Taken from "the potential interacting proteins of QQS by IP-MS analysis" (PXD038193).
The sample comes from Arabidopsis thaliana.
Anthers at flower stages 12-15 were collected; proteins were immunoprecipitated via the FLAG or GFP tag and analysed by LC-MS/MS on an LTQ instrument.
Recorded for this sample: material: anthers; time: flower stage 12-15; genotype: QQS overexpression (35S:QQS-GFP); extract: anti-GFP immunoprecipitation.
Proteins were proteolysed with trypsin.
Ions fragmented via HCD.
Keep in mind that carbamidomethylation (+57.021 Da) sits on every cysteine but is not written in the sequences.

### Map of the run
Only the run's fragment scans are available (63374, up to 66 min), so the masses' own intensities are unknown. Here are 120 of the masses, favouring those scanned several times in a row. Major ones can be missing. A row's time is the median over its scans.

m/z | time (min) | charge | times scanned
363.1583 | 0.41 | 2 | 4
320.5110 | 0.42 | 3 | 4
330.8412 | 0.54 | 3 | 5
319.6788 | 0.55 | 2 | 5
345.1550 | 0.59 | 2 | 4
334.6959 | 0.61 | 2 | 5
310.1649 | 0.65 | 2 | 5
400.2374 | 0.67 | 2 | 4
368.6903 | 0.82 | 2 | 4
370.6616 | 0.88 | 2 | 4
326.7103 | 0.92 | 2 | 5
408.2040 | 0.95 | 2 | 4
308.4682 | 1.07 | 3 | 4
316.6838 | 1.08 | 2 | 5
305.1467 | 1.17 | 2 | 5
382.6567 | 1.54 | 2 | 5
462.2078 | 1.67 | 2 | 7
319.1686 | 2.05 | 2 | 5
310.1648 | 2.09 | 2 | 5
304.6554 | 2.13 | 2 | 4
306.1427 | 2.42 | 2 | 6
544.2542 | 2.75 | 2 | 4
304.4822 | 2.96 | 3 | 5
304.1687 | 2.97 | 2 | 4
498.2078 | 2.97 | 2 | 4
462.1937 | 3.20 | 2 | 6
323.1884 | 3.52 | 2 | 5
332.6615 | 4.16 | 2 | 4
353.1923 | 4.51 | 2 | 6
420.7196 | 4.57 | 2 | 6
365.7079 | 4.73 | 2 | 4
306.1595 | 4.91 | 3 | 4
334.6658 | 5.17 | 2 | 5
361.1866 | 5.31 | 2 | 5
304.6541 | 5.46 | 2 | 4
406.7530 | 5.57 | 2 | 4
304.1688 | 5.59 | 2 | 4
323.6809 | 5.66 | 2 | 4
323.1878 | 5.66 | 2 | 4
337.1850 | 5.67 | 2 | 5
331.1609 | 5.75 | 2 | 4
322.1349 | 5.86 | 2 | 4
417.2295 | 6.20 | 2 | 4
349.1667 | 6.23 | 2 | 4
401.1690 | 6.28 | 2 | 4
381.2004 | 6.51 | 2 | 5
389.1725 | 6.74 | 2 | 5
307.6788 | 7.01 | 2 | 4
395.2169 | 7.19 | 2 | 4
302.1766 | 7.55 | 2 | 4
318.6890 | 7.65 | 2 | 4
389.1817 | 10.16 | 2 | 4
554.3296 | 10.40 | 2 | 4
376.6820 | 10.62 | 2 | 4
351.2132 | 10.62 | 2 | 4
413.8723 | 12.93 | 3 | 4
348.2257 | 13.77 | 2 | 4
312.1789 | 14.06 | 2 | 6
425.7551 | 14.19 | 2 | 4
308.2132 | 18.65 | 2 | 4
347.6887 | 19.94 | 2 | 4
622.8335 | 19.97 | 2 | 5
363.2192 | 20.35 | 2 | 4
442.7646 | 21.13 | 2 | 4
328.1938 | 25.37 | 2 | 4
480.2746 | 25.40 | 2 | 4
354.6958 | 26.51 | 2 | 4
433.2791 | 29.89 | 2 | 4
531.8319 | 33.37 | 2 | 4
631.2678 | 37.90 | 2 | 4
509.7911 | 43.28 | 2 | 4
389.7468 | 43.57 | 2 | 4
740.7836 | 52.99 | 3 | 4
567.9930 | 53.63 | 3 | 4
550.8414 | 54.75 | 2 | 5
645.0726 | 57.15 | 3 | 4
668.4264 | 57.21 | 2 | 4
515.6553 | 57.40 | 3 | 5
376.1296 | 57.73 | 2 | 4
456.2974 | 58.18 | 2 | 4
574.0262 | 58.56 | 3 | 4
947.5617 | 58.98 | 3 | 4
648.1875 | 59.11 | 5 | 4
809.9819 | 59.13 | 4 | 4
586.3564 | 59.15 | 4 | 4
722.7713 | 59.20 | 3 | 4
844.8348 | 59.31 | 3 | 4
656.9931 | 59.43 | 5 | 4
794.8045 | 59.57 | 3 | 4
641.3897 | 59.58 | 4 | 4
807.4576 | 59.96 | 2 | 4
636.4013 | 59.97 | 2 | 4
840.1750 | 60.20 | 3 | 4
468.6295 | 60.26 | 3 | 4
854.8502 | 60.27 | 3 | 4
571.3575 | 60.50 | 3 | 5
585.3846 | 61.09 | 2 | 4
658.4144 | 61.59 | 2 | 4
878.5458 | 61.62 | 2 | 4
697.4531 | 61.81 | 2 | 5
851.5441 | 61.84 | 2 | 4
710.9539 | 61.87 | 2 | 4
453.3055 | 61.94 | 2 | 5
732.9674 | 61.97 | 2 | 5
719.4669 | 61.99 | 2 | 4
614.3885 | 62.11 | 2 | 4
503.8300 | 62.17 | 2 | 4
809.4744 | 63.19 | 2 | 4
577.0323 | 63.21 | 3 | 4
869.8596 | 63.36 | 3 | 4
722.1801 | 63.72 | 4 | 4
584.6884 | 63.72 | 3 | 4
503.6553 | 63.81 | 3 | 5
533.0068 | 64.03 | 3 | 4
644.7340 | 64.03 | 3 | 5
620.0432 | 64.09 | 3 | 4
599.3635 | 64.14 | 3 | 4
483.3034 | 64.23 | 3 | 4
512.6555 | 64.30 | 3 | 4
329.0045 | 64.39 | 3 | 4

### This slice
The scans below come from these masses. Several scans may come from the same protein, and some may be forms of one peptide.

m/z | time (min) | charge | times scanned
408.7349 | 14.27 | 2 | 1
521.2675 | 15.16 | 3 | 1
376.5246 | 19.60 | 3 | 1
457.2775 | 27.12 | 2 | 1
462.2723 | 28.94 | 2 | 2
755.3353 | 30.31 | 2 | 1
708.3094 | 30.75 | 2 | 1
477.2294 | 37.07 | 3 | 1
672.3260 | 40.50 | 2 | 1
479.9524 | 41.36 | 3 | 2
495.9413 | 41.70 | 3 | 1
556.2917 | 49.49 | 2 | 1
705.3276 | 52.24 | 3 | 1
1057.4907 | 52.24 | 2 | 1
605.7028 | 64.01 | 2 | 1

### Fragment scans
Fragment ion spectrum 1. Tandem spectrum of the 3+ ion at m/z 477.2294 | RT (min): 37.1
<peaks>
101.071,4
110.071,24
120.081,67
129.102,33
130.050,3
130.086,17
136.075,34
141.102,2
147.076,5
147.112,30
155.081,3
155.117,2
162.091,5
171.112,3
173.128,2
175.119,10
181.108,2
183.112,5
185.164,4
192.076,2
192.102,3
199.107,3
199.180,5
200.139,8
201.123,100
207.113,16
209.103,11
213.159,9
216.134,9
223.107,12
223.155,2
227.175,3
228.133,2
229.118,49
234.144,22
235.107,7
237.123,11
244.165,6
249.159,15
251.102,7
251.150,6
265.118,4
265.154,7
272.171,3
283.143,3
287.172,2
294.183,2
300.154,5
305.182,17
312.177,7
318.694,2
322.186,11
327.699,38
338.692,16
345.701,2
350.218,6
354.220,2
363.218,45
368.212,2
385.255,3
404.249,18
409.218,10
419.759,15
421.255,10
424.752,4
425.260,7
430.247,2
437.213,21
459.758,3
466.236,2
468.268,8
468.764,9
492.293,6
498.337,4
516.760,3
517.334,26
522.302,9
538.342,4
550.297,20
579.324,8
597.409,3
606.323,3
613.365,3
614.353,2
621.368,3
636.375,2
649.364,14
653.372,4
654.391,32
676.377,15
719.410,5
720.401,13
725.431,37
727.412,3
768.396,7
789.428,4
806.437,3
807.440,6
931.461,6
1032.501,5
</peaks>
Annotated peaks:
110.071: imm(H)
120.081: imm(F)
136.075: imm(Y)
175.119: y1
207.113: a2
235.107: b2
312.177: y2
425.260: y3
466.236: y7^2
516.760: y8^2
538.342: y4
653.372: y5
768.396: y6
931.461: y7
1032.501: y8
Top hit: FSYTYDDLIHR (99%)

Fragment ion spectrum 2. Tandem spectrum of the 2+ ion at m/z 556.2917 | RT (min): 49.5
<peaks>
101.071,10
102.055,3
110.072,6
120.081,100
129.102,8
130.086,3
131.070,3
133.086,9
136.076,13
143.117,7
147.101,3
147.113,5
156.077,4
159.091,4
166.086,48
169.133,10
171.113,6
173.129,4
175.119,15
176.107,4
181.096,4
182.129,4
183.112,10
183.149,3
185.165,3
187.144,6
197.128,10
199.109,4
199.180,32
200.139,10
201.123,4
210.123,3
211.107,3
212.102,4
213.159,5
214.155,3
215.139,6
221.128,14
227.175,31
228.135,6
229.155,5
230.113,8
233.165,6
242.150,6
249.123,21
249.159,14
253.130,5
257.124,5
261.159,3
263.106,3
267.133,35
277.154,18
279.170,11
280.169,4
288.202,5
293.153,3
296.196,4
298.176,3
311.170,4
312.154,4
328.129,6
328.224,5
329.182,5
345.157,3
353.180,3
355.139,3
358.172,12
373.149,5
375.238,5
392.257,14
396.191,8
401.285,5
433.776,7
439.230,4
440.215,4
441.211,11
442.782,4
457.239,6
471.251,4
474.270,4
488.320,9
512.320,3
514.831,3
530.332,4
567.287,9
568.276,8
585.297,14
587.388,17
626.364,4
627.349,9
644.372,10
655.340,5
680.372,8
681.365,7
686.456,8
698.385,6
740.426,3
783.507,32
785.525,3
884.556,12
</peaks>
Annotated peaks:
101.071: a1
120.081: imm(F)
166.086: y1
200.139: a2
210.123: b2-H2O
211.107: b2-NH3
228.135: b2
249.123: y2-H2O
267.133: y2
311.170: b3-H2O
312.154: b3-NH3
329.182: b3
358.172: int(TQQ)
396.191: y3-H2O
439.230: b4-H2O
440.215: b4-NH3
457.239: b4
567.287: b5-H2O
568.276: b5-NH3
585.297: b5
655.340: y5
680.372: b6-H2O
698.385: b6
Top hit: QVTQQIFTF (99%)

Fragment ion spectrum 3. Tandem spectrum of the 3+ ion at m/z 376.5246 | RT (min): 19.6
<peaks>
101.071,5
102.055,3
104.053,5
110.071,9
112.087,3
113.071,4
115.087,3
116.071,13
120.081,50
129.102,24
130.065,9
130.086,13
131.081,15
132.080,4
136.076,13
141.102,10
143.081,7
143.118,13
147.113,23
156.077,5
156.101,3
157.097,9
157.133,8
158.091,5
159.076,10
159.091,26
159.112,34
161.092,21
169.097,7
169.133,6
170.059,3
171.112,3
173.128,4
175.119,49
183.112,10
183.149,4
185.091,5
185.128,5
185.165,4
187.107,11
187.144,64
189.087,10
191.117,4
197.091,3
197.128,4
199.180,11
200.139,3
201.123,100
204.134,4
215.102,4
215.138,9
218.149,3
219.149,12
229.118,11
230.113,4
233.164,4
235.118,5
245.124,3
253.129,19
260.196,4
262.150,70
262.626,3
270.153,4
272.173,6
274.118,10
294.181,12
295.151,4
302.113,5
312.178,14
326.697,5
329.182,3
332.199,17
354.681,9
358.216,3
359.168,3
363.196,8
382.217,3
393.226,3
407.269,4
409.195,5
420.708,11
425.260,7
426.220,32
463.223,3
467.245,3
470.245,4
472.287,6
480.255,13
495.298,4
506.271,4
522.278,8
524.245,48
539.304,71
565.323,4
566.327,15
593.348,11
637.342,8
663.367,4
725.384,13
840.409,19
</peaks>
Annotated peaks:
110.071: imm(H)
112.087: imm(R-NH3)
158.091: y1-NH3
159.091: imm(W)
161.092: a2
175.119: y1
189.087: b2
270.153: y4^2
295.151: y2-NH3
312.178: y2
354.681: y5-NH3^2
363.196: y5^2
409.195: y3-NH3
420.708: y6^2
426.220: y3
470.245: y7^2
522.278: y4-NH3
539.304: y4
725.384: y5
840.409: y6
Top hit: TSVDWINHR (99%)

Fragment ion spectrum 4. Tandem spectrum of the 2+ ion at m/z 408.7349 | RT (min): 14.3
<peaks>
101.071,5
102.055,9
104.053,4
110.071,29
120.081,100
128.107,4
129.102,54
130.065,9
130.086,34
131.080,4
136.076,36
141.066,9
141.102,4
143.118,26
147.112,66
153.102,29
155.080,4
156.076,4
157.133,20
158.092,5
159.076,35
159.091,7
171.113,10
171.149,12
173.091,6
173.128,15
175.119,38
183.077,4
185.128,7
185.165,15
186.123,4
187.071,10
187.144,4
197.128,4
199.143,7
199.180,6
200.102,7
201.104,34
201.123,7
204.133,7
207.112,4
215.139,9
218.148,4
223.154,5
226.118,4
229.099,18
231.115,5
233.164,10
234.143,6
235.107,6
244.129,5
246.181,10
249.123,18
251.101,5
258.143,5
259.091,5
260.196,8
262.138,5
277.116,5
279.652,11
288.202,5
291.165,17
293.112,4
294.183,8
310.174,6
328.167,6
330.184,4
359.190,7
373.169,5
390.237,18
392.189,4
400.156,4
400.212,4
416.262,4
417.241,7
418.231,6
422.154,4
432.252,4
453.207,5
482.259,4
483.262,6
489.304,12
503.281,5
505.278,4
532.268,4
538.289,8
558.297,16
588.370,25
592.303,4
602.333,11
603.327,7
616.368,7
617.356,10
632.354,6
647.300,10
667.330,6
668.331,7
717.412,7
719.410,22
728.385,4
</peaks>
Annotated peaks:
104.053: imm(M)
129.102: y1-H2O
130.086: y1-NH3
147.112: y1
201.104: a2
226.118: int(VGS-H2O)
229.099: b2
234.143: y2
244.129: int(VGS)
291.165: y3
328.167: b3
330.184: int(MVV)
390.237: y4
489.304: y5
588.370: y6
719.410: y7
Top hit: PMVVVGSK (99%)

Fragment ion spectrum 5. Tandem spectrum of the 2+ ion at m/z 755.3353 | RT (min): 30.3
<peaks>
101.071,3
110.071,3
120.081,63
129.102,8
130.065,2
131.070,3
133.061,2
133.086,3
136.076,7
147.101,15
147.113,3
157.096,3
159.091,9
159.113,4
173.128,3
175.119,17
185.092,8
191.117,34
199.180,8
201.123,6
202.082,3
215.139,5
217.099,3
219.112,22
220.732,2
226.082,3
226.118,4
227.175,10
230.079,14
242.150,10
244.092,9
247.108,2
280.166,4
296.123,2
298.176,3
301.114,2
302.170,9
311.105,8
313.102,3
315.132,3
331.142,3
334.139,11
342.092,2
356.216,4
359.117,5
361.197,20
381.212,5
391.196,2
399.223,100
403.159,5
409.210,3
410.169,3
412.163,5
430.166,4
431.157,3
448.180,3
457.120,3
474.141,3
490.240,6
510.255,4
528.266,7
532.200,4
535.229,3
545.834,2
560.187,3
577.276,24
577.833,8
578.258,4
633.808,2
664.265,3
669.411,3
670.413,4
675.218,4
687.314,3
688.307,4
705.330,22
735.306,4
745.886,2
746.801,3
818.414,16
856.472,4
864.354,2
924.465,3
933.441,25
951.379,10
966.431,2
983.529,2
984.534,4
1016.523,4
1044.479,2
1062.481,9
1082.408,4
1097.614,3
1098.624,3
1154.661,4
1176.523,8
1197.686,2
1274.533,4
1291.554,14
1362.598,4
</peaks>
Annotated peaks:
101.071: imm(Q)
120.081: imm(F)
159.091: imm(W)
175.119: y1
191.117: a2
202.082: int(DN-CO)
219.112: b2
226.082: int(NE-H2O)
230.079: int(DN)
242.150: int(LQ)
244.092: int(NE)
301.114: int(ADN)
334.139: b3
359.117: int(DNE)
361.197: y2
403.159: int(SEW)
430.166: b4-H2O
431.157: b4-NH3
448.180: b4
490.240: y3
577.276: y4
675.218: b6-NH3
687.314: y5-H2O
688.307: y5-NH3
705.330: y5
818.414: y6
933.441: y7
1044.479: y8-H2O
1062.481: y8
1176.523: y9
1274.533: y10-NH3
1291.554: y10
1362.598: y11
Top hit: FADNEDLQSEWR (99%)

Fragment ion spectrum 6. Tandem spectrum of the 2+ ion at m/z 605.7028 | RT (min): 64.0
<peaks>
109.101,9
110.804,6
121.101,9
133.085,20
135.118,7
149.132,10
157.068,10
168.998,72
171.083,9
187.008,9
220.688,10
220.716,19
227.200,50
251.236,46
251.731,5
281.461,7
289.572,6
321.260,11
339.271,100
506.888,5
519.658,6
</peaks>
Annotated peaks: nothing assigned
Top hit: unknown

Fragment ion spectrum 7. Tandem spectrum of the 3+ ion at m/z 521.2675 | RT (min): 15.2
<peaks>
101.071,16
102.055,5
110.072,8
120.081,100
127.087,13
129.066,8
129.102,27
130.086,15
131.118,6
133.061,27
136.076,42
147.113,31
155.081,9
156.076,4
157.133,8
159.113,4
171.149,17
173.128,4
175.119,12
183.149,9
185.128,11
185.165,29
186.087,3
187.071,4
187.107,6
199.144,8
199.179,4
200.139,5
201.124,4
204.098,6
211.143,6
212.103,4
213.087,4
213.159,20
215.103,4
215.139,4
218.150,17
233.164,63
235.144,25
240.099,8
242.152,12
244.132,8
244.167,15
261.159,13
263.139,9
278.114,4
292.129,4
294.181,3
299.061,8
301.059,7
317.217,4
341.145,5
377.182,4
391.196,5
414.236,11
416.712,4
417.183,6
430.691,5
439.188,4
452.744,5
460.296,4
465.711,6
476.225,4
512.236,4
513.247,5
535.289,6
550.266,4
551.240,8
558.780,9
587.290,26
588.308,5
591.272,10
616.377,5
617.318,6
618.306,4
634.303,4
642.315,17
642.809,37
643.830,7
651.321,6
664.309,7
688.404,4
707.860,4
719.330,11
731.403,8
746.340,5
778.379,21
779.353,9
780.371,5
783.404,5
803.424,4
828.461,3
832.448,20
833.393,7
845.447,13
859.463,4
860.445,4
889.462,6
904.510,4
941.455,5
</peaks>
Annotated peaks:
101.071: imm(Q)
102.055: imm(E)
120.081: imm(F)
129.102: y1-H2O
130.086: y1-NH3
147.113: y1
159.113: y3^2
200.139: y2-H2O
201.124: y2-NH3
218.150: y2
233.164: a2
261.159: b2
317.217: y3
452.744: y8^2
587.290: y11^2
642.315: y12-H2O^2
642.809: y12-NH3^2
651.321: y12^2
664.309: b12-NH3^2
688.404: y6
707.860: y13^2
803.424: y7
Top hit: FLQGPDTDKNEVAK (99%)

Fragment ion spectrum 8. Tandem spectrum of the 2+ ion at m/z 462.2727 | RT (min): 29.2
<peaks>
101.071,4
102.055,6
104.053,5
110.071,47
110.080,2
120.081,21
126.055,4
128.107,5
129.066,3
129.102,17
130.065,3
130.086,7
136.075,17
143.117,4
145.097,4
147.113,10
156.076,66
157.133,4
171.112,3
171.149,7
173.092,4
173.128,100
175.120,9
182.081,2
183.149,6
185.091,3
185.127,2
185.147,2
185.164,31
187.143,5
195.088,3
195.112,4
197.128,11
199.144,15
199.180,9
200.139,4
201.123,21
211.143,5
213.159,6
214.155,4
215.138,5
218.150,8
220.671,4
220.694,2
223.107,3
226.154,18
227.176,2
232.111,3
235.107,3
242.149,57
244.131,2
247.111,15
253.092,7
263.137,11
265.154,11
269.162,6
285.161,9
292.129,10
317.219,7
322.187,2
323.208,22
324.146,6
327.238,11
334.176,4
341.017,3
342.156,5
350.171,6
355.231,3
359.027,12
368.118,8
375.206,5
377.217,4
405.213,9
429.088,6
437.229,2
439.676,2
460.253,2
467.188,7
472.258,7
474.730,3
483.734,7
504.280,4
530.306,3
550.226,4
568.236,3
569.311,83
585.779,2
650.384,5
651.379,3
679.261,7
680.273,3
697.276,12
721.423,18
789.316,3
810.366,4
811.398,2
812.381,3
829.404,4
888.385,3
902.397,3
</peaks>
Annotated peaks:
101.071: a2
104.053: imm(M)
129.066: b2
214.155: a3
242.149: b3
247.111: y2
285.161: y5^2
323.208: int(PPK)
327.238: a4
355.231: b4
375.206: y3
472.258: y4
569.311: y5
Top hit: AGLIPPKPM (99%)

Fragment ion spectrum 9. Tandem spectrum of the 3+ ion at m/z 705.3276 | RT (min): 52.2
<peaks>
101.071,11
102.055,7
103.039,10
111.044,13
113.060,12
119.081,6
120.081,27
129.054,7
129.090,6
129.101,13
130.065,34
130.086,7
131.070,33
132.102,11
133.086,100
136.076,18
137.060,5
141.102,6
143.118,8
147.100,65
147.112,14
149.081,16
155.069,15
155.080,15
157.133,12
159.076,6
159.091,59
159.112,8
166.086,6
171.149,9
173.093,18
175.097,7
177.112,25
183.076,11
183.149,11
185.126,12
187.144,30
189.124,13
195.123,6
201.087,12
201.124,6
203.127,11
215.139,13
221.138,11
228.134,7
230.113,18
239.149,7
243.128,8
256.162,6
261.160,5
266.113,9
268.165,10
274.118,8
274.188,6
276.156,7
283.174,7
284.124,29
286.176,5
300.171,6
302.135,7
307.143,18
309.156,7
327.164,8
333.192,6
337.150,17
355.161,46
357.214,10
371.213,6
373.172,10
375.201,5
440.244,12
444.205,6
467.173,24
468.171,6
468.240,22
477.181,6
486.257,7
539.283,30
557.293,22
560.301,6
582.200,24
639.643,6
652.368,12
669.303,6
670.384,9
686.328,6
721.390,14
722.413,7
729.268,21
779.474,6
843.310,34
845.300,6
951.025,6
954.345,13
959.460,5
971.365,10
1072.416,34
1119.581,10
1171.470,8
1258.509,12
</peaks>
Annotated peaks:
101.071: imm(Q)
102.055: a1
120.081: imm(F)
129.101: y1-H2O
130.086: y1-NH3
147.112: y1
159.091: imm(W)
173.093: a2
183.076: b2-H2O
201.087: b2
268.165: int(TAI-H2O)
284.124: b3-H2O
286.176: int(TAI)
302.135: b3
307.143: y2
355.161: b4-H2O
357.214: int(ATAI)
373.172: b4
467.173: y3
468.240: b5-H2O
477.181: y7-H2O^2
486.257: b5
539.283: b6-H2O
557.293: b6
582.200: y4
652.368: b7-H2O
670.384: b7
729.268: y5
843.310: y6
954.345: y7-NH3
971.365: y7
1072.416: y8
1171.470: y9
1258.509: y10
Top hit: EATAIAIWSVTQNFDCCK (99%)

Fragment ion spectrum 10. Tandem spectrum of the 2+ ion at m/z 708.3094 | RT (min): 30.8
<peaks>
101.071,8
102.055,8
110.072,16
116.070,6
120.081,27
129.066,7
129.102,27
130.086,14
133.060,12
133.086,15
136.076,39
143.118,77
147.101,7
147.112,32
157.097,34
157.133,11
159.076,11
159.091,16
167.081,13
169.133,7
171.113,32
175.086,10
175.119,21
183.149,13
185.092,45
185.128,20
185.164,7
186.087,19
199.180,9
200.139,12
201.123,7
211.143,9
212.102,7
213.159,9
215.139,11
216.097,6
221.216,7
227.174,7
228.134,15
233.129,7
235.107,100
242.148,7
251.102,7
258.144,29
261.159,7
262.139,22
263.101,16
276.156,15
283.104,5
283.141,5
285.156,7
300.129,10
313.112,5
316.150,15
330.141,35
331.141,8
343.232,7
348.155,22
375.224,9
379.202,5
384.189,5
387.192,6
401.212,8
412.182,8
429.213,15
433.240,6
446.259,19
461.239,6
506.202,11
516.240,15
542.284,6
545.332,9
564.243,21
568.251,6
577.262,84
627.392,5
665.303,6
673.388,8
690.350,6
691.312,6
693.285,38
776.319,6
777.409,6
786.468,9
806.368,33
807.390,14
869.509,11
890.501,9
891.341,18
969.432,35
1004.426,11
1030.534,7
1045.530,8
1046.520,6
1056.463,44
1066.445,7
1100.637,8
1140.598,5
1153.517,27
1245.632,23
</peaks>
Annotated peaks:
101.071: imm(Q)
102.055: imm(E)
120.081: imm(F)
129.102: y1-H2O
130.086: y1-NH3
136.076: imm(Y)
147.112: y1
235.107: a2
258.144: y2-H2O
263.101: b2
276.156: y2
330.141: int(PSY-H2O)
348.155: int(PSY)
461.239: int(PSYI)
564.243: y4
568.251: y9-H2O^2
577.262: y9^2
693.285: y5
806.368: y6
969.432: y7
1056.463: y8
1153.517: y9
Top hit: DFPSYIECQEK (99%)
Likely co-fragmented peptide: AVGGTDELQVAIDK (2+), giving b2 171.113, b3 228.134, y2 262.139, b4 285.156, y3 375.224, y4 446.259, y5 545.332, y6 673.388, y7 786.468, y9 1030.534, y12 1245.632

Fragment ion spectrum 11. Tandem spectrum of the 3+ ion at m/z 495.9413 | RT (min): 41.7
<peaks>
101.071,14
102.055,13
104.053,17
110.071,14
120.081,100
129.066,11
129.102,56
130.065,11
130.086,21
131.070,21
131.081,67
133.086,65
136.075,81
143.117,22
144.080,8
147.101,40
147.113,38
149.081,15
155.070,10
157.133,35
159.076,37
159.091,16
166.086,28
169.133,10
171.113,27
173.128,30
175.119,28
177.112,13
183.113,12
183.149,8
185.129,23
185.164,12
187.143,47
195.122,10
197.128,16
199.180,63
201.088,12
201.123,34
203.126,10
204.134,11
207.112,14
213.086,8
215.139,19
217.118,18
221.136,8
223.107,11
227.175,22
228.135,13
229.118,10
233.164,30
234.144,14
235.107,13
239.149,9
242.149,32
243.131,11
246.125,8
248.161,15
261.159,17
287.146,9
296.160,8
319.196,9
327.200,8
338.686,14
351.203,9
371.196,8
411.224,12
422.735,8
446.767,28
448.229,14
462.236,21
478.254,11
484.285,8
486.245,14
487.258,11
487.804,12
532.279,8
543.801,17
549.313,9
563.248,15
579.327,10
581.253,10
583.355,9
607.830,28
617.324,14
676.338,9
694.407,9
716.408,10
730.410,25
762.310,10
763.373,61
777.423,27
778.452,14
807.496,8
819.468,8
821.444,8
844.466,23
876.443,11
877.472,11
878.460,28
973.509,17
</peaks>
Annotated peaks:
102.055: imm(E)
110.071: imm(H)
120.081: imm(F)
129.102: y1-H2O
130.086: y1-NH3
131.081: a2
147.113: y1
159.076: b2
242.149: int(AIG)
248.161: y2
319.196: y3
422.735: y8^2
478.254: y9-H2O^2
487.258: y9^2
543.801: y10^2
607.830: y12^2
716.408: y6
844.466: y8
973.509: y9
Top hit: SAIGALEGAHFLATK (99%)

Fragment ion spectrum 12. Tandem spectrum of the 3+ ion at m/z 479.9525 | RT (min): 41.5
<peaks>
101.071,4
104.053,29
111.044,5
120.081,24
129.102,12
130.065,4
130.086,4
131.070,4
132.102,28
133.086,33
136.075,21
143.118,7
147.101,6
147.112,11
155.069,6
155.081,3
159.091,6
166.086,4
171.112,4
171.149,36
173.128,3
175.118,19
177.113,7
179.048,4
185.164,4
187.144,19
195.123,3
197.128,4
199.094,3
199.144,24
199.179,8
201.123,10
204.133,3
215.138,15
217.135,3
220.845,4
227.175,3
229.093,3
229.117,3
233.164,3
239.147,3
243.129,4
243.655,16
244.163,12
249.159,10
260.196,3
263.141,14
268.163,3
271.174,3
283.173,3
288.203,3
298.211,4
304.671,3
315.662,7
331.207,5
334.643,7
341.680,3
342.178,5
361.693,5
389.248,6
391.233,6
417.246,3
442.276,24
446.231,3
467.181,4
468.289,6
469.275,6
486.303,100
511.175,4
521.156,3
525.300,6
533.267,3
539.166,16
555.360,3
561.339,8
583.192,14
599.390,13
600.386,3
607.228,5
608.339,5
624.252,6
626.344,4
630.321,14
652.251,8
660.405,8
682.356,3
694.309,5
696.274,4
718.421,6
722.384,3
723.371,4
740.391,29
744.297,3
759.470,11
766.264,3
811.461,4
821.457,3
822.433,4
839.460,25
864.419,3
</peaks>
Annotated peaks:
175.118: y1
243.655: y4^2
271.174: y2-NH3
288.203: y2
304.671: b6-H2O^2
361.693: b7-H2O^2
389.248: y3
468.289: y4-H2O
469.275: y4-NH3
486.303: y4
525.300: b5
599.390: y5
608.339: b6-H2O
626.344: b6
722.384: b7-H2O
723.371: b7-NH3
740.391: b7
811.461: a8
821.457: b8-H2O
822.433: b8-NH3
839.460: b8
Top hit: KPDALTNVLPTLR (99%)
Likely co-fragmented peptide: VVVVGIFPK (2+), giving y1 147.112, b2 199.144, y2 244.163, b3 298.211, y3 391.233, y5 561.339, y6 660.405, y7 759.470

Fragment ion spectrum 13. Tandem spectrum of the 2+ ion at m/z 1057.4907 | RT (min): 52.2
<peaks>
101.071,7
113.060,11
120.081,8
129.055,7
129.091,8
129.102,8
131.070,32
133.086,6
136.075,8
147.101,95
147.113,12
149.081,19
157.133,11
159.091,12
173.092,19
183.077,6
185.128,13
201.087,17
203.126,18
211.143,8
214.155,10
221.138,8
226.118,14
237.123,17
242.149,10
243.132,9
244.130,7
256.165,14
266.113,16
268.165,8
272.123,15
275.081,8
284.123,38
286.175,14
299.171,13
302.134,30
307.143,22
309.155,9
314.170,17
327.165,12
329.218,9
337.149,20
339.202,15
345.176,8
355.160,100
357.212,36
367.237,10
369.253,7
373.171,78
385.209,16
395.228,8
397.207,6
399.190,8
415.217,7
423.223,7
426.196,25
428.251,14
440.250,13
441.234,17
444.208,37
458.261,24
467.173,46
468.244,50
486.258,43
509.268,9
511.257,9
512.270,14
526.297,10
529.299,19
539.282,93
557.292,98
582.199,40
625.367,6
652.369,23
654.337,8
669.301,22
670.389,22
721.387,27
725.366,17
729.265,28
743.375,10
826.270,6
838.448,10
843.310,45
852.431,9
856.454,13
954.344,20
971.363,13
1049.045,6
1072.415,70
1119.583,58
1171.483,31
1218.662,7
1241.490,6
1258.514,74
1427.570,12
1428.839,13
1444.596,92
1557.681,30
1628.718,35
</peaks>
The same neutral mass as scan 9, in a different charge state and at about the same time. The peaks in common include that scan's y3, y4, y5, y6, y7, y8, y9 and y10.
Annotated peaks:
101.071: imm(Q)
120.081: imm(F)
129.102: y1-H2O
147.113: y1
157.133: int(AI-CO)
159.091: imm(W)
173.092: a2
183.077: b2-H2O
185.128: int(AI)
201.087: b2
226.118: int(ATA-H2O)
244.130: int(ATA)
256.165: int(AIA)
268.165: int(TAI-H2O)
284.123: b3-H2O
286.175: int(TAI)
302.134: b3
307.143: y2
345.176: a4
355.160: b4-H2O
357.212: int(ATAI)
373.171: b4
458.261: a5
467.173: y3
468.244: b5-H2O
486.258: b5
529.299: a6
539.282: b6-H2O
557.292: b6
582.199: y4
652.369: b7-H2O
729.265: y5
838.448: b8-H2O
843.310: y6
856.454: b8
954.344: y7-NH3
971.363: y7
1072.415: y8
1171.483: y9
1241.490: y10-NH3
1258.514: y10
1427.570: y11-NH3
1444.596: y11
1557.681: y12
1628.718: y13
Top hit: EATAIAIWSVTQNFDCCK (99%)

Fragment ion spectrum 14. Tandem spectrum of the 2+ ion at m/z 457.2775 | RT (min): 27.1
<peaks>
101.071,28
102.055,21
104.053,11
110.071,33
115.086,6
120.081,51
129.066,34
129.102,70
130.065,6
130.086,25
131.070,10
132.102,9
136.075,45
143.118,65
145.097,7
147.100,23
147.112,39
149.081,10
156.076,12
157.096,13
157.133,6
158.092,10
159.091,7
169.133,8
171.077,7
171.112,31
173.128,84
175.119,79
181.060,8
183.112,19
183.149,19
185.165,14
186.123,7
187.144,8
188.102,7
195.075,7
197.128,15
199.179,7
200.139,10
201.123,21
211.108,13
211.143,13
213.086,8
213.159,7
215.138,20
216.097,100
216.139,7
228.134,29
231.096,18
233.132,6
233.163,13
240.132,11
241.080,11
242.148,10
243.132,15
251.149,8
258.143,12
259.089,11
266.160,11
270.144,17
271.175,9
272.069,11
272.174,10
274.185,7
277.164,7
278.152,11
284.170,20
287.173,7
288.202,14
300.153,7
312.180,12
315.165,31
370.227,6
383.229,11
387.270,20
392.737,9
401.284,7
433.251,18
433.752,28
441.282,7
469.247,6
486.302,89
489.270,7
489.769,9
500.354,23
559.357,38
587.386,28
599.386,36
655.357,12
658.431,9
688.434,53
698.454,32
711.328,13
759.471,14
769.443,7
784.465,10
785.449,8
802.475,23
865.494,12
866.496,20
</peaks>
Against scan 12, the neutral mass is about 524.30 Da lighter. Shared peaks include that scan's y1, y2, y4 and y5. Moved by the same mass: that scan's b7 to 216.097 (b2 here), b8 to 315.165 (b3 here).
Annotated peaks:
158.092: y1-NH3
175.119: y1
188.102: a2
216.097: b2
271.175: y2-NH3
287.173: a3
288.202: y2
315.165: b3
486.302: y4
599.386: y5
698.454: y6
Top hit: TNVLPTLR (98%)

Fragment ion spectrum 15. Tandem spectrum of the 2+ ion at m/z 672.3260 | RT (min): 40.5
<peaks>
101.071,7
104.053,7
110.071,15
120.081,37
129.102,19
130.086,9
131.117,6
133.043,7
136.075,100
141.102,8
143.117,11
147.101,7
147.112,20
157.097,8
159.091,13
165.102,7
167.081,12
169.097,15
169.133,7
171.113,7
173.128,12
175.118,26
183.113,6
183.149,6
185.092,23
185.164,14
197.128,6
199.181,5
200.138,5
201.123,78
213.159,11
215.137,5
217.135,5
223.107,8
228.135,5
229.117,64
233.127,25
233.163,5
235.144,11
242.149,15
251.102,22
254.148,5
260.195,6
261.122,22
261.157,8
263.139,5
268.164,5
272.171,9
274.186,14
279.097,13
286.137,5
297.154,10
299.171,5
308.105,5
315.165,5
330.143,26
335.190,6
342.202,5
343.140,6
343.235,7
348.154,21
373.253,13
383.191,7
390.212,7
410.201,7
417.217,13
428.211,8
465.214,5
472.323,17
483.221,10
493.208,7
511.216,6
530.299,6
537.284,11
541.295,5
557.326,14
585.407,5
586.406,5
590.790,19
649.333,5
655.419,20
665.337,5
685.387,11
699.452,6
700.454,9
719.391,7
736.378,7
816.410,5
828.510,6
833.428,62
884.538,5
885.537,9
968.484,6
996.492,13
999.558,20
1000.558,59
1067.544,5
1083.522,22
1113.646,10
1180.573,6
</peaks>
Annotated peaks:
101.071: imm(Q)
120.081: imm(F)
129.102: y1-H2O
130.086: y1-NH3
136.075: imm(Y)
147.112: y1
159.091: imm(W)
233.127: a2
261.122: b2
297.154: int(PAQ)
330.143: b3-H2O
348.154: b3
390.212: y3
417.217: y7^2
483.221: a4
493.208: b4-H2O
511.216: b4
537.284: y4
590.790: y10^2
665.337: y5
736.378: y6
833.428: y7
996.492: y8
1083.522: y9
1180.573: y10
Top hit: YPSYPAQFGWK (99%)

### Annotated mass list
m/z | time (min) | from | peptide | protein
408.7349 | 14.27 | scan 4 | PMVVVGSK | RPS16-1
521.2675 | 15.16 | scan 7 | FLQGPDTDKNEVAK | PHOT2
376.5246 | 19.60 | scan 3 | TSVDWINHR | F15H11.2
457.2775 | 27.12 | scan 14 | TNVLPTLR | F15H11.2
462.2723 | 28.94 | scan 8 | AGLIPPKPM | RPS16-1
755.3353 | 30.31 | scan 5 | FADNEDLQSEWR | PHS1
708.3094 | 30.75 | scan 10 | DFPSYIECQEK | PHS1
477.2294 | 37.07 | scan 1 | FSYTYDDLIHR | AAE5
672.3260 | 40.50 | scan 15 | YPSYPAQFGWK | BAM2
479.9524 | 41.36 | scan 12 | KPDALTNVLPTLR | F15H11.2
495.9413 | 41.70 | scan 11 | SAIGALEGAHFLATK | RD19C
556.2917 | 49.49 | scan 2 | QVTQQIFTF | F15H11.2
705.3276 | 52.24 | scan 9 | EATAIAIWSVTQNFDCCK | F15H11.2
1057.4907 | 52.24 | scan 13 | EATAIAIWSVTQNFDCCK | F15H11.2
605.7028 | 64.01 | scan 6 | unassigned | -

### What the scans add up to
- Scans 2, 3, 9, 12, 13 and 14: 5 peptides of At1g70770 (F15H11.2, Q9S791). These scans cover residues 218-226, 282-294, 426-434 and 449-466 of its 610 residues.
- Scans 4 and 8: 2 peptides of Small ribosomal subunit protein bS16cy (RPS16-1, O65686). These scans cover residues 80-94 of its 113 residues.
- Scans 5 and 10: 2 peptides of Alpha-glucan phosphorylase 1 (PHS1, Q9LIB2). These scans cover residues 648-659 and 905-915 of its 962 residues.